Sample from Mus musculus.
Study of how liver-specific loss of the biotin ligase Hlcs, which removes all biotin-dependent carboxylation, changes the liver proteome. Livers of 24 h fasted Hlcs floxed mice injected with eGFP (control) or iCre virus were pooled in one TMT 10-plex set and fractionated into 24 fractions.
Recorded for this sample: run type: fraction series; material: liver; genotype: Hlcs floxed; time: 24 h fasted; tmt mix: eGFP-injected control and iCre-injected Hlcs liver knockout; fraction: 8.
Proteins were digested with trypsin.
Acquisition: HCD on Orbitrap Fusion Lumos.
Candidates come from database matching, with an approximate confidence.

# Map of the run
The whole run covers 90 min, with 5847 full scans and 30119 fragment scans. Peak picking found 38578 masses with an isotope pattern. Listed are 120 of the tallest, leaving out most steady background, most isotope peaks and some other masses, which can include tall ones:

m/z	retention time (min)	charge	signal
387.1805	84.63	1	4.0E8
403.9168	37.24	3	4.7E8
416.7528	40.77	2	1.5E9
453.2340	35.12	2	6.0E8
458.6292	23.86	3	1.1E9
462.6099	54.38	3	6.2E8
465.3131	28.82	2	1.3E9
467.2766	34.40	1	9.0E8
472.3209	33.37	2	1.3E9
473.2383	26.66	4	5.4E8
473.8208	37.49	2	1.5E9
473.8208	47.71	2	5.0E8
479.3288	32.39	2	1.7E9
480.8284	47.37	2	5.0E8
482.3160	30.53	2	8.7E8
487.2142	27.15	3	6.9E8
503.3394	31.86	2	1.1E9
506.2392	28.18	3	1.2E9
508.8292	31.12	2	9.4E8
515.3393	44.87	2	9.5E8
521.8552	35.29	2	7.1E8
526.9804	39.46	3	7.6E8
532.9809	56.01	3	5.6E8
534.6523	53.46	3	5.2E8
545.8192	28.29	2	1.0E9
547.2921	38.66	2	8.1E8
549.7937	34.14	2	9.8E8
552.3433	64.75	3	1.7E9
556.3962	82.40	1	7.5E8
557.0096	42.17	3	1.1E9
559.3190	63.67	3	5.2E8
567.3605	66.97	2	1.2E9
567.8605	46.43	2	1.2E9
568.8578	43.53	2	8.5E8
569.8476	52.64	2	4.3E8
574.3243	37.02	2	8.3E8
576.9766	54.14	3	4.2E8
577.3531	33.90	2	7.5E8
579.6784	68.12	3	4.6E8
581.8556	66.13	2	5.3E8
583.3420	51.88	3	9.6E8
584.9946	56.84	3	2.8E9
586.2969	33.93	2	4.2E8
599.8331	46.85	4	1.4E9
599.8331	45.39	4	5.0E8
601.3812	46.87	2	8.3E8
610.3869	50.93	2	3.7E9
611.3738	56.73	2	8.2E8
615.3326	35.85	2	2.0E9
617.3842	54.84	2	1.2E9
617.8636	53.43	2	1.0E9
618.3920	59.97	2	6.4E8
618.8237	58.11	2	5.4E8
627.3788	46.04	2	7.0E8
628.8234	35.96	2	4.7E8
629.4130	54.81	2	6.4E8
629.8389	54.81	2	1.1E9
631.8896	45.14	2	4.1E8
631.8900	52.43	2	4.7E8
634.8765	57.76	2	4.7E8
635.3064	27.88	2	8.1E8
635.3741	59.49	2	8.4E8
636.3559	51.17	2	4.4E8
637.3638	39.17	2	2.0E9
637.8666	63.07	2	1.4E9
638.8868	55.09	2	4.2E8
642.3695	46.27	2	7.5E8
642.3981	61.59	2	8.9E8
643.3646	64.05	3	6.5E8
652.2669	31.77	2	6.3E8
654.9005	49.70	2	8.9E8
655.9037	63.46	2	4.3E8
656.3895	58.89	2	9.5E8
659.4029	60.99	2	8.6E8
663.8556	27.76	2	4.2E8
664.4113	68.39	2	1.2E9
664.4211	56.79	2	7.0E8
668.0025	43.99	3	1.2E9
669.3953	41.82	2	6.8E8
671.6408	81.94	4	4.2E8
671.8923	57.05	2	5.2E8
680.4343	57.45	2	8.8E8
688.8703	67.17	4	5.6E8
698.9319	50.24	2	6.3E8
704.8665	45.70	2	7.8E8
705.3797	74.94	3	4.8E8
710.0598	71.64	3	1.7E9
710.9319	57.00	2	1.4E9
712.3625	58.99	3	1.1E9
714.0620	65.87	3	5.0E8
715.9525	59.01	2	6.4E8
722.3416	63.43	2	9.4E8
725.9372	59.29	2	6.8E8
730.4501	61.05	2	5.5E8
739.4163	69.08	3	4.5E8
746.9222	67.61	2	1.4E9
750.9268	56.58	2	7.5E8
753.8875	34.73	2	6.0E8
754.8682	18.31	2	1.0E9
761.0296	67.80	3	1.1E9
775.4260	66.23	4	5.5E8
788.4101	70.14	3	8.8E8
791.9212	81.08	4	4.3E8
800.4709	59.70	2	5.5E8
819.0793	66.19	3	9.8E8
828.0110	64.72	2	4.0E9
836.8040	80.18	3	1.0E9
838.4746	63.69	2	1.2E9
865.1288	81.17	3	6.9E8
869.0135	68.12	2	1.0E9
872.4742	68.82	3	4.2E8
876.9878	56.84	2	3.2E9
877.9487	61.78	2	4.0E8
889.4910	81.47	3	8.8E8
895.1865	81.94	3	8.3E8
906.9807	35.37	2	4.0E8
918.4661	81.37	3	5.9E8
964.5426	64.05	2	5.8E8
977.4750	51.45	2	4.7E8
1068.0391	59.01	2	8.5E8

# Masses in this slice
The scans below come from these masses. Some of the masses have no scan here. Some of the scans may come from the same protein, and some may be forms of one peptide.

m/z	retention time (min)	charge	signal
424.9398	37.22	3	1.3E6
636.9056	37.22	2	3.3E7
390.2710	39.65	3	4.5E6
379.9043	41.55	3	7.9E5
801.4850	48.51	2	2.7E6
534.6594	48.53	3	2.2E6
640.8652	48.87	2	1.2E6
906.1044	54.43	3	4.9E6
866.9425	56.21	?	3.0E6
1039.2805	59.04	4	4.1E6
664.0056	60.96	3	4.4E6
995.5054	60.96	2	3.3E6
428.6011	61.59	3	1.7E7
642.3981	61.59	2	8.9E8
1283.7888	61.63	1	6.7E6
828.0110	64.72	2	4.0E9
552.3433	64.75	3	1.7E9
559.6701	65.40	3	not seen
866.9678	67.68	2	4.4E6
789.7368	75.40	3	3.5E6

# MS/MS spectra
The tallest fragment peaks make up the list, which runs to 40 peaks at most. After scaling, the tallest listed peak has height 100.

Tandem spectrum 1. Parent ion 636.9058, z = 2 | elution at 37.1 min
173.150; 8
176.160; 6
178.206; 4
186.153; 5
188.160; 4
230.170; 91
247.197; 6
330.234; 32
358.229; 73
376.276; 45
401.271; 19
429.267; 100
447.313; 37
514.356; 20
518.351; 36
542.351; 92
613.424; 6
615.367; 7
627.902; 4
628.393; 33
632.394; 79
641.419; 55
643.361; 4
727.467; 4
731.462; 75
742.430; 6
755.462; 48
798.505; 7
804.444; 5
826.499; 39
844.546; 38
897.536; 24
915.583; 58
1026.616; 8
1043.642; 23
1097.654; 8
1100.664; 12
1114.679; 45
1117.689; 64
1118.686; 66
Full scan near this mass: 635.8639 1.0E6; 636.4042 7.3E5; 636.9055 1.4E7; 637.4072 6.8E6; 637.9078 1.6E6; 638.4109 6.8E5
Best match: [TMT6plex]-QAIVNAAK[TMT6plex] (high, 99%)
Source protein: Copine-3 (Cpne3, Q8BT60)
Peak identities: {"429.267": "b2", "542.351": "b3", "230.170": "cleaved tag", "632.394": "y4", "731.462": "y5", "358.229": "b1", "915.583": "y7", "641.419": "b4", "755.462": "b5", "376.276": "y1", "826.499": "b6", "844.546": "y6", "447.313": "y2", "518.351": "y3", "628.393": "parent-17(2+)", "330.234": "a1", "897.536": "b7", "514.356": "a3", "401.271": "a2", "615.367": "y4-17", "798.505": "a6", "613.424": "a4", "727.467": "a5", "627.902": "parent-18(2+)"}

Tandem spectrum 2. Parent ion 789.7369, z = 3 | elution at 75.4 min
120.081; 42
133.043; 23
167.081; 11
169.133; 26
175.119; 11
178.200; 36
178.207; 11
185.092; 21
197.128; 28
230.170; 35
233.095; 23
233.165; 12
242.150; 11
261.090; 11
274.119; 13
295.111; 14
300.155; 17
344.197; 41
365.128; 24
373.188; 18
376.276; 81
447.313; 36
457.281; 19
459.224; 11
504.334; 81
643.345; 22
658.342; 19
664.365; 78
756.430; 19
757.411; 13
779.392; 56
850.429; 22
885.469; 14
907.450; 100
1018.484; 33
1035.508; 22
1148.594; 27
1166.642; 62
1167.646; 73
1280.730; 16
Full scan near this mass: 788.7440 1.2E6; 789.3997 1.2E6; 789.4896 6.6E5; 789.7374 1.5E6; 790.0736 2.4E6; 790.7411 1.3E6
Best match: LADPVFIGFC[Carbamidomethyl]VLQGADC[Carbamidomethyl]GAK[TMT6plex] (high, 99%)
Source protein: UDP-N-acetylhexosamine pyrophosphorylase-like protein 1 (Uap1l1, Q3TW96)
Peak identities: {"907.450": "y7", "376.276": "y1", "504.334": "y3", "664.365": "y4", "779.392": "y5", "120.081": "imm F", "344.197": "internal PVF", "447.313": "y2", "230.170": "cleaved tag", "1018.484": "y8-17", "197.128": "internal PV", "1148.594": "y9", "169.133": "internal PV-28", "365.128": "internal GFC[Carbamidomethyl]", "133.043": "imm C(cam)", "1035.508": "y8", "643.345": "b6", "850.429": "y6", "457.281": "internal PVFI", "756.430": "b7", "373.188": "internal C[Carbamidomethyl]VL", "300.155": "b3", "242.150": "internal LQ", "459.224": "internal DPVF"}

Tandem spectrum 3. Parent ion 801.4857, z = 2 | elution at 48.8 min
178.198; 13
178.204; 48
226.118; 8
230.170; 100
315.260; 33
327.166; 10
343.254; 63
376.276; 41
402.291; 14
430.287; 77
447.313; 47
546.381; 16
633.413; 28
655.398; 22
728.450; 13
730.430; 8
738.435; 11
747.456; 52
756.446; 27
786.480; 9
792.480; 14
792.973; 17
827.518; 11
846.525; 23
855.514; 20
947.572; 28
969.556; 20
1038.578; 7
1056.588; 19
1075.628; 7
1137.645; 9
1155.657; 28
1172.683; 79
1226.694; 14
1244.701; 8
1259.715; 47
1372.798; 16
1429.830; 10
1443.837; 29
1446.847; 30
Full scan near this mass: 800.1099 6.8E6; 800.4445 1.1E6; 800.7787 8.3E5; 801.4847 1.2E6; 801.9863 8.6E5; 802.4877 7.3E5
Best match: [TMT6plex]-LSPQTVNSVAK[TMT6plex] (high, 99%)
Source protein: Sorcin (Sri, Q6P069)
Peak identities: {"230.170": "cleaved tag", "1172.683": "y9", "430.287": "b2", "343.254": "b1", "747.456": "y5", "1259.715": "y10", "447.313": "y2", "376.276": "y1", "315.260": "a1", "1155.657": "b9", "633.413": "y4", "947.572": "y7", "756.446": "b5", "846.525": "y6", "655.398": "b4", "969.556": "b7", "855.514": "b6", "1056.588": "b8", "792.973": "parent-17(2+)", "546.381": "y3", "402.291": "a2", "792.480": "parent-18(2+)", "1226.694": "b10", "728.450": "a5", "738.435": "b5-18", "827.518": "a6", "327.166": "internal PQT", "1137.645": "b9-18", "730.430": "y5-17", "226.118": "internal PQ", "1075.628": "y8", "1038.578": "b8-18"}

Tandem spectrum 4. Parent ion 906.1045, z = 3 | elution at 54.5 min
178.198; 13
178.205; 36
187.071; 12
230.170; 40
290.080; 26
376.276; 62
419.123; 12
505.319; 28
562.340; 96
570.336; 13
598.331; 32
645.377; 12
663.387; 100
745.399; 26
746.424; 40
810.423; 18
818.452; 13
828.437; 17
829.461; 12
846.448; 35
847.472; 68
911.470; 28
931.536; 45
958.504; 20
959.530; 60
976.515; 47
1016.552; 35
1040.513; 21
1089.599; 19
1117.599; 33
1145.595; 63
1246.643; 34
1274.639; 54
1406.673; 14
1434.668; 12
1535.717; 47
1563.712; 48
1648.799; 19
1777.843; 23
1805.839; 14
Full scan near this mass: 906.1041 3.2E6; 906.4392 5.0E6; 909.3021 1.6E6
Best match: VVRNEFTLGEEC[Carbamidomethyl]ELETM[Oxidation]TGEK[TMT6plex] (high, 99%)
Source protein: Fatty acid-binding protein, liver (Fabp1, P12710)
Peak identities: {"663.387": "y4", "562.340": "y3", "847.472": "y6-64", "1145.595": "b10", "376.276": "y1", "959.530": "b8", "1274.639": "b11", "1563.712": "b13", "976.515": "y7-64", "1535.717": "a13", "931.536": "a8", "746.424": "y5-64", "230.170": "cleaved tag", "1016.552": "b9", "846.448": "b7", "1246.643": "a11", "1117.599": "a10", "598.331": "b5", "911.470": "y6", "505.319": "y2", "290.080": "internal EC[Carbamidomethyl]", "745.399": "b6", "1777.843": "a15", "1040.513": "y7", "1089.599": "y8-64", "810.423": "y5", "828.437": "b7-18", "1805.839": "b15", "1406.673": "a12", "818.452": "a7", "570.336": "a5", "187.071": "internal GE", "645.377": "y4-18", "419.123": "internal EEC[Carbamidomethyl]", "1434.668": "b12"}

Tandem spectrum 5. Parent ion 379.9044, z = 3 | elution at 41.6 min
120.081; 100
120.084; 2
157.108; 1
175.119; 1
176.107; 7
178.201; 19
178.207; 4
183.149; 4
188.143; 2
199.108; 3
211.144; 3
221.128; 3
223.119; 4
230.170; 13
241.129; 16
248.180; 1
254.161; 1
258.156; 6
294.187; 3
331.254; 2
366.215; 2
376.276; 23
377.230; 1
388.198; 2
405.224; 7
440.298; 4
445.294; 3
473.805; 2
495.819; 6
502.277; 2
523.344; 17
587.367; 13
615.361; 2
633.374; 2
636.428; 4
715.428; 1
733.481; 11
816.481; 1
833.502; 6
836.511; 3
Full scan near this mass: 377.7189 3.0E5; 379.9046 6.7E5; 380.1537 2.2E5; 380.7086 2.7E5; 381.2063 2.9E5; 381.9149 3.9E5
Best match: FTRPLFK[TMT6plex] (high, 99%)
Source protein: Leukotriene A-4 hydrolase (Lta4h, P24527)
Peak identities: {"120.081": "imm F", "376.276": "y1", "523.344": "y2", "587.367": "a5", "230.170": "cleaved tag", "733.481": "y4", "405.224": "b3", "495.819": "y6(2+)", "258.156": "internal TR", "183.149": "internal PL-28", "636.428": "y3", "211.144": "internal PL", "221.128": "a2", "445.294": "y5(2+)", "502.277": "b4", "615.361": "b5", "388.198": "b3-17", "377.230": "a3", "254.161": "internal RP"}

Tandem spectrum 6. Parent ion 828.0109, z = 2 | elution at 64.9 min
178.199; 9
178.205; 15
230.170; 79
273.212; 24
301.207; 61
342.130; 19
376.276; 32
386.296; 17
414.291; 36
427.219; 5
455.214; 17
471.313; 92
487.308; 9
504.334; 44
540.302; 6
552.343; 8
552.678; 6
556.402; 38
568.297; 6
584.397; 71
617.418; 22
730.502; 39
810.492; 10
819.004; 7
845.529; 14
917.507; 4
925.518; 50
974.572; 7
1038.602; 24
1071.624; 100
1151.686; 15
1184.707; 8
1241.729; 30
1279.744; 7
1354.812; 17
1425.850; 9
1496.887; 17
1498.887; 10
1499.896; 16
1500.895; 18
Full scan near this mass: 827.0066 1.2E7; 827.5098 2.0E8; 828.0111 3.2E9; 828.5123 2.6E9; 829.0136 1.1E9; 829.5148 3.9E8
Best match: [TMT6plex]-AIGLPEDLIQK[TMT6plex] (high, 99%)
Source protein: Fatty acid-binding protein, liver (Fabp1, P12710)
Peak identities: {"1071.624": "y7", "471.313": "b3", "230.170": "cleaved tag", "584.397": "b4", "301.207": "b1", "925.518": "b7", "504.334": "y2", "730.502": "y4", "556.402": "a4", "414.291": "b2", "376.276": "y1", "1241.729": "y9", "273.212": "a1", "1038.602": "b8", "617.418": "y3", "342.130": "internal PED", "455.214": "internal LPED", "386.296": "a2", "1354.812": "y10", "1151.686": "b9", "845.529": "y5", "810.492": "b6", "487.308": "y2-17", "1184.707": "y8", "1279.744": "b10", "819.004": "parent-18(2+)", "974.572": "y6", "568.297": "internal PEDLI"}

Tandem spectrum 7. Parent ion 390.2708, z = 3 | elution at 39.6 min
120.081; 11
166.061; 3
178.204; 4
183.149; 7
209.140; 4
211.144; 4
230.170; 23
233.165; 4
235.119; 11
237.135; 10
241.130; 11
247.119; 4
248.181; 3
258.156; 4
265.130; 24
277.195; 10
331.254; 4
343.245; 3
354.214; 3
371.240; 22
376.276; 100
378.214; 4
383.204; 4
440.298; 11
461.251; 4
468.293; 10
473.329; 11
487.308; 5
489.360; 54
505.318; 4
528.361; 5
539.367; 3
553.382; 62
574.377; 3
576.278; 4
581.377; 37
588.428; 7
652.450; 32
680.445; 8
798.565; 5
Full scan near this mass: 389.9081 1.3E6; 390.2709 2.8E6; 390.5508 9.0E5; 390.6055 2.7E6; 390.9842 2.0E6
Best match: LTRPLVLK[TMT6plex] (high, 99%)
Source protein: Copine-3 (Cpne3, Q8BT60)
Peak identities: {"376.276": "y1", "553.382": "a5", "489.360": "y2", "581.377": "b5", "652.450": "a6", "230.170": "cleaved tag", "371.240": "b3", "440.298": "a4", "468.293": "b4", "680.445": "b6", "588.428": "y3", "183.149": "internal PL-28", "798.565": "y5", "528.361": "y7(2+)", "211.144": "internal PL", "258.156": "internal TR", "343.245": "a3", "354.214": "b3-17"}

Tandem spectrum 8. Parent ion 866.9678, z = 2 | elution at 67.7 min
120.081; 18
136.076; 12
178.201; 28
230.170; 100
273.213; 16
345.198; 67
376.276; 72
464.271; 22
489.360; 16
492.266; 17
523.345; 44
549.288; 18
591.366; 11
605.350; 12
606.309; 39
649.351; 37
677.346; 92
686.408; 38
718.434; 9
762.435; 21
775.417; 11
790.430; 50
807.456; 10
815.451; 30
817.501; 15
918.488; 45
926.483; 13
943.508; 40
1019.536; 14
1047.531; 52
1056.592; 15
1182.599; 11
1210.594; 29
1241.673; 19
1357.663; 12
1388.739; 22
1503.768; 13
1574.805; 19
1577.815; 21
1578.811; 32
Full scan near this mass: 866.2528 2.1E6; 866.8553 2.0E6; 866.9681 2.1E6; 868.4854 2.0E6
Best match: [TMT6plex]-DFGGAIQEYFK[TMT6plex] (high, 99%)
Source protein: tRNA (guanine(6)-N(2))-methyltransferase THUMP3 (Thumpd3, P97770)
Peak identities: {"230.170": "cleaved tag", "677.346": "b5", "376.276": "y1", "345.198": "b1", "1047.531": "b8", "790.430": "b6", "918.488": "b7", "523.345": "y2", "943.508": "y5", "606.309": "b4", "686.408": "y3", "649.351": "a5", "815.451": "y4", "1210.594": "b9", "1388.739": "y10", "464.271": "a2", "762.435": "a6", "1241.673": "y9", "549.288": "b3", "120.081": "imm F", "492.266": "b2", "1056.592": "y6", "1019.536": "a8", "926.483": "y5-17", "1357.663": "b10", "136.076": "imm Y", "1182.599": "a9"}

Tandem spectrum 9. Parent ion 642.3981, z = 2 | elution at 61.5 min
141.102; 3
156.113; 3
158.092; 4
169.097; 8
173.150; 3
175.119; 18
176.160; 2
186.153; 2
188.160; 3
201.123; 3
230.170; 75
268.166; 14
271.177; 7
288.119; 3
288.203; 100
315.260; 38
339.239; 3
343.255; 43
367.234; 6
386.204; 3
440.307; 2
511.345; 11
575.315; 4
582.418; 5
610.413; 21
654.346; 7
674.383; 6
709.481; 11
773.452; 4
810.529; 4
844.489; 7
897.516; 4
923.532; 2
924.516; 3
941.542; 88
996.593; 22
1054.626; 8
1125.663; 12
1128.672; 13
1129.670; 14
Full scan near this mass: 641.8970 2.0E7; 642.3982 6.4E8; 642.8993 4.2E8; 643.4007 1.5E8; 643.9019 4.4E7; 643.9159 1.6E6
Best match: [TMT6plex]-LPAVVTADLR (high, 99%)
Source protein: Electron transfer flavoprotein subunit beta (Etfb, Q9DCW4)
Peak identities: {"288.203": "y2", "941.542": "y9", "230.170": "cleaved tag", "343.255": "b1", "315.260": "a1", "996.593": "b8", "610.413": "b4", "175.119": "y1", "268.166": "internal PAV", "709.481": "b5", "511.345": "b3", "169.097": "internal PA", "271.177": "y2-17", "844.489": "y8", "367.234": "internal PAVV", "674.383": "y6", "582.418": "a4", "773.452": "y7", "810.529": "b6", "575.315": "y5", "158.092": "y1-17", "288.119": "internal TAD", "201.123": "internal VT", "924.516": "y9-17", "386.204": "y3-17", "141.102": "internal PA-28", "923.532": "y9-18", "440.307": "b2"}

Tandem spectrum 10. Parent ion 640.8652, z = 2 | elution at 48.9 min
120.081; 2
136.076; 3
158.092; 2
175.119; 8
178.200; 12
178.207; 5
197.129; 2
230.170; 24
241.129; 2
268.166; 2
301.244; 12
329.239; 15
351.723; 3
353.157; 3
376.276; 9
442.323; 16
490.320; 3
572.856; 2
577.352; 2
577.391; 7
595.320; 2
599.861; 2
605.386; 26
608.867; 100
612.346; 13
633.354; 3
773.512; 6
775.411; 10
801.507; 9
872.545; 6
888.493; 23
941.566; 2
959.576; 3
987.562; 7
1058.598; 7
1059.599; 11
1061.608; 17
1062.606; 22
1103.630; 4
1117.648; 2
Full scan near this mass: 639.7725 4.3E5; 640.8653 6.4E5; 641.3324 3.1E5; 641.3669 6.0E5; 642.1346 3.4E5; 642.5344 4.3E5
Best match: [TMT6plex]-VLYPVASM[Oxidation]R (high, 99%)
Source protein: Myotubularin (Mtm1, Q9Z2C5) (or a close relative)
Peak identities: {"608.867": "parent-64(2+)", "605.386": "b3", "230.170": "cleaved tag", "888.493": "y8-64", "442.323": "b2", "329.239": "b1", "612.346": "y6-64", "301.244": "a1", "775.411": "y7-64", "801.507": "b5", "175.119": "y1", "577.391": "a3", "872.545": "b6", "773.512": "a5", "959.576": "b7", "136.076": "imm Y", "268.166": "internal PVA", "158.092": "y1-17", "941.566": "b7-18"}

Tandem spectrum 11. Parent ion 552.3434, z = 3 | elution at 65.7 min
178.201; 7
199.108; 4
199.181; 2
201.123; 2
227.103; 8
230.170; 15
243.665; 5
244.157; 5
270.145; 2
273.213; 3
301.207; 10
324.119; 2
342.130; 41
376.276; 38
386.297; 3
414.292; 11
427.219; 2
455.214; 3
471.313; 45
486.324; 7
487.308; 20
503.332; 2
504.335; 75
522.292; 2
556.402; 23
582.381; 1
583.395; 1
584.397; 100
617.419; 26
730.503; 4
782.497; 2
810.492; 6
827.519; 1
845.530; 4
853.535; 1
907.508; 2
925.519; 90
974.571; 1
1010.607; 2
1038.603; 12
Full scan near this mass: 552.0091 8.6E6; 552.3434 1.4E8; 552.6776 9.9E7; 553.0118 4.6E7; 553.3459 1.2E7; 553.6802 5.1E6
Same neutral mass as scan 6, at another charge. Recurring here: scan 6's b7, b8, y1, y2, y3, y4, y5 and y6.
Best match: [TMT6plex]-AIGLPEDLIQK[TMT6plex] (high, 99%)
Source protein: Fatty acid-binding protein, liver (Fabp1, P12710)
Peak identities: {"584.397": "b4", "925.519": "b7", "504.335": "y2", "471.313": "b3", "342.130": "internal PED", "376.276": "y1", "617.419": "y3", "556.402": "a4", "487.308": "y2-17", "230.170": "cleaved tag", "1038.603": "b8", "414.292": "b2", "301.207": "b1", "227.103": "internal PE", "486.324": "y2-18", "810.492": "b6", "244.157": "y2-17(2+)", "845.530": "y5", "199.108": "internal PE-28", "730.503": "y4", "386.297": "a2", "273.213": "a1", "455.214": "internal LPED", "1010.607": "a8", "324.119": "internal PED-18", "907.508": "b7-18", "782.497": "a6", "974.571": "y6", "827.519": "y5-18"}

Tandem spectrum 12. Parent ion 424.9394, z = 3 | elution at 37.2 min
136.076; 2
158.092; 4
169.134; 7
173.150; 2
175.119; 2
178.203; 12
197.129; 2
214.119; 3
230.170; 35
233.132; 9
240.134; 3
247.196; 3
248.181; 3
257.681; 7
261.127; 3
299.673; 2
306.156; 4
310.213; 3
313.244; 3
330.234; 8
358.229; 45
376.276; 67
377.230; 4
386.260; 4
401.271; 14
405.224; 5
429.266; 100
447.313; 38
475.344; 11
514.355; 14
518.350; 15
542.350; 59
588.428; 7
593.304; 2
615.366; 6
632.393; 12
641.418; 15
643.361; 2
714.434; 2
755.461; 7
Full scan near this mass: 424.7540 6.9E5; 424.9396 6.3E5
Same neutral mass as scan 1, at another charge and at about the same time. Shared peaks include that scan's b2, b3, b4, b5, y1, y2, y3 and y4.
Best match: [TMT6plex]-QAIVNAAK[TMT6plex] (high, 99%)
Source protein: Copine-3 (Cpne3, Q8BT60)
Peak identities: {"429.266": "b2", "376.276": "y1", "542.350": "b3", "358.229": "b1", "447.313": "y2", "230.170": "cleaved tag", "641.418": "b4", "518.350": "y3", "401.271": "a2", "514.355": "a3", "632.393": "y4", "330.234": "a1", "755.461": "b5", "615.366": "y4-17", "214.119": "internal VN", "714.434": "y5-17"}

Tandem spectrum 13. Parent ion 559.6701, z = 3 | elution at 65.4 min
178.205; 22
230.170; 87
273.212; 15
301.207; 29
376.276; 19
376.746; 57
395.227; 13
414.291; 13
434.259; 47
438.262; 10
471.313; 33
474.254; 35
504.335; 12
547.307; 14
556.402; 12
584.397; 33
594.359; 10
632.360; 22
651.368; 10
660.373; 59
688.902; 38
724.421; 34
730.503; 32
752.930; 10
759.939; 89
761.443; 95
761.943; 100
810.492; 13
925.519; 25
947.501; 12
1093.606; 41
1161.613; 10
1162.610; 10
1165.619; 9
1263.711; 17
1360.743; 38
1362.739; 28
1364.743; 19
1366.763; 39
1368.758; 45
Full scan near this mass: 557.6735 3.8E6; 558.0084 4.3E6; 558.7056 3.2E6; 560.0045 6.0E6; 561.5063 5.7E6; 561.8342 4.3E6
Relative to scan 11, the neutral mass is about 21.98 Da heavier. Recurring here: that scan's b1, b2, b3, b4, b6, y1, y2 and y4. Moved by the same mass: that scan's b7 to 947.501.
Best match: [TMT6plex]-AIGLPEDLIQK[TMT6plex], carrying a sodium ion in place of a proton (+21.982 Da) at an undetermined site (fairly high, 90%)
Source protein: Fatty acid-binding protein, liver (Fabp1, P12710)
Peak identities: {"230.170": "cleaved tag", "434.259": "y5(2+)", "1093.606": "y7", "688.902": "y10(2+)", "584.397": "b4", "471.313": "b3", "730.503": "y4", "301.207": "b1", "632.360": "y9(2+)", "376.276": "y1", "1263.711": "y9", "273.212": "a1", "547.307": "y7(2+)", "810.492": "b6", "414.291": "b2", "947.501": "b7", "504.335": "y2", "556.402": "a4"}

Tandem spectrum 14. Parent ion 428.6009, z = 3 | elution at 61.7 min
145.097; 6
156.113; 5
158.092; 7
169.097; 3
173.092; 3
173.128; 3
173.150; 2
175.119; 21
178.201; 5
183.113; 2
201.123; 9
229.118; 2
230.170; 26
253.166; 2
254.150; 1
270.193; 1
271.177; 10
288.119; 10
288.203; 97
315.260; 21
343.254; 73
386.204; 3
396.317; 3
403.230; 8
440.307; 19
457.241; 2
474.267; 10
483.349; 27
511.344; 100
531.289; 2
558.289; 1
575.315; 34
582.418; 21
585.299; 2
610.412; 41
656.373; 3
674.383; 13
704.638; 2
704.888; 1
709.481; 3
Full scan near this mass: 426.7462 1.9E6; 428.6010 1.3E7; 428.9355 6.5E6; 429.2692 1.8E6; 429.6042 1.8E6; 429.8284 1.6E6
Same neutral mass as scan 9, at another charge and at about the same time. The peaks in common include scan 9's b2, b3, b4, b5, y1, y2, y5 and y6.
Best match: [TMT6plex]-LPAVVTADLR (high, 99%)
Source protein: Electron transfer flavoprotein subunit beta (Etfb, Q9DCW4)
Peak identities: {"511.344": "b3", "288.203": "y2", "343.254": "b1", "610.412": "b4", "575.315": "y5", "483.349": "a3", "230.170": "cleaved tag", "315.260": "a1", "175.119": "y1", "582.418": "a4", "440.307": "b2", "674.383": "y6", "474.267": "y4", "288.119": "internal TAD", "271.177": "y2-17", "201.123": "internal VT", "403.230": "y3", "158.092": "y1-17", "145.097": "internal TA-28", "173.128": "internal VT-28", "386.204": "y3-17", "656.373": "y6-18", "173.092": "internal TA", "709.481": "b5", "169.097": "internal PA", "229.118": "internal DL", "183.113": "internal VT-18", "457.241": "y4-17", "558.289": "y5-17", "270.193": "y2-18"}

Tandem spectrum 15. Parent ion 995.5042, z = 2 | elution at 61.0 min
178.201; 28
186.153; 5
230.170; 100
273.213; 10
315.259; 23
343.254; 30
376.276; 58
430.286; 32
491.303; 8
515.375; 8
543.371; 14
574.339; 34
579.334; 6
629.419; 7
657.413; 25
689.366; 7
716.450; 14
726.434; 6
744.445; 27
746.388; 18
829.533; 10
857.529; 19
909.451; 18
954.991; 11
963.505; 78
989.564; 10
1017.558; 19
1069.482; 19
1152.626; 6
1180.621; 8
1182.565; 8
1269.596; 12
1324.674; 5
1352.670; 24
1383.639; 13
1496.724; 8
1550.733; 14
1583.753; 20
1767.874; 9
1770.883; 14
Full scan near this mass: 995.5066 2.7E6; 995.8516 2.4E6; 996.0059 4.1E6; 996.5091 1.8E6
Best match: [TMT6plex]-ISLNSLC[Carbamidomethyl]YGDM[Oxidation]DK[TMT6plex] (high, 99%)
Source protein: Copine-3 (Cpne3, Q8BT60)
Peak identities: {"230.170": "cleaved tag", "963.505": "parent-64(2+)", "376.276": "y1", "574.339": "y3-64", "430.286": "b2", "343.254": "b1", "744.445": "b5", "657.413": "b4", "1352.670": "b10", "315.259": "a1", "1583.753": "y12-64", "857.529": "b6", "1069.482": "y7-64", "1017.558": "b7", "909.451": "y6-64", "746.388": "y5-64", "543.371": "b3", "1550.733": "b12-64", "716.450": "a5", "1383.639": "y10-64", "1269.596": "y9-64", "829.533": "a6", "989.564": "a7", "515.375": "a3", "491.303": "y2", "1180.621": "b8", "1182.565": "y8-64", "1496.724": "y11-64", "629.419": "a4", "689.366": "y4-64", "1152.626": "a8", "726.434": "b5-18", "1324.674": "a10"}

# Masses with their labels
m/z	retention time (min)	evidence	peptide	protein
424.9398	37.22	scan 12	[TMT6plex]-QAIVNAAK[TMT6plex]	Cpne3
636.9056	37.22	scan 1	[TMT6plex]-QAIVNAAK[TMT6plex]	Cpne3
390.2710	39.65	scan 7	LTRPLVLK[TMT6plex]	Cpne3
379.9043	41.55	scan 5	FTRPLFK[TMT6plex]	Lta4h
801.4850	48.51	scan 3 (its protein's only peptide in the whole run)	[TMT6plex]-LSPQTVNSVAK[TMT6plex]	Sri (rests on one peptide)
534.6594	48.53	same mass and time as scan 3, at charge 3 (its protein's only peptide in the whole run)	[TMT6plex]-LSPQTVNSVAK[TMT6plex]	Sri (rests on one peptide)
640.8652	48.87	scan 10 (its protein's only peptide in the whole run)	[TMT6plex]-VLYPVASM[Oxidation]R	Mtm1 (or a close relative) (rests on one peptide)
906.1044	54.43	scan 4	VVRNEFTLGEEC[Carbamidomethyl]ELETM[Oxidation]TGEK[TMT6plex]	Fabp1
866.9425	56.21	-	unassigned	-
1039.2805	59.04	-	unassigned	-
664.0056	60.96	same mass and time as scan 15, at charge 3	[TMT6plex]-ISLNSLC[Carbamidomethyl]YGDM[Oxidation]DK[TMT6plex]	Cpne3
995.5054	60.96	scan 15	[TMT6plex]-ISLNSLC[Carbamidomethyl]YGDM[Oxidation]DK[TMT6plex]	Cpne3
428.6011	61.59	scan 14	[TMT6plex]-LPAVVTADLR	Etfb
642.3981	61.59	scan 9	[TMT6plex]-LPAVVTADLR	Etfb
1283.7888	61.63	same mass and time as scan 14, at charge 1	[TMT6plex]-LPAVVTADLR	Etfb
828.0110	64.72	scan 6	[TMT6plex]-AIGLPEDLIQK[TMT6plex]	Fabp1
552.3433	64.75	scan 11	[TMT6plex]-AIGLPEDLIQK[TMT6plex]	Fabp1
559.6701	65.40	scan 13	[TMT6plex]-AIGLPEDLIQK[TMT6plex] plus a sodium ion in place of a proton (+21.982 Da), site not determined	Fabp1
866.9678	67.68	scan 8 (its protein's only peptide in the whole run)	[TMT6plex]-DFGGAIQEYFK[TMT6plex]	Thumpd3 (rests on one peptide)
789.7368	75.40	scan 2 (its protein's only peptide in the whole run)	LADPVFIGFC[Carbamidomethyl]VLQGADC[Carbamidomethyl]GAK[TMT6plex]	Uap1l1 (rests on one peptide)

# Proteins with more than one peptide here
- Scans 1, 7, 12 and 15: 3 peptides of Copine-3 (Cpne3, Q8BT60). These scans cover residues 111-118, 196-208 and 439-446 of its 533 residues.
- Scans 4, 6, 11 and 13: 2 peptides of Fatty acid-binding protein, liver (Fabp1, P12710). These scans cover residues 21-31 and 58-78 of its 127 residues.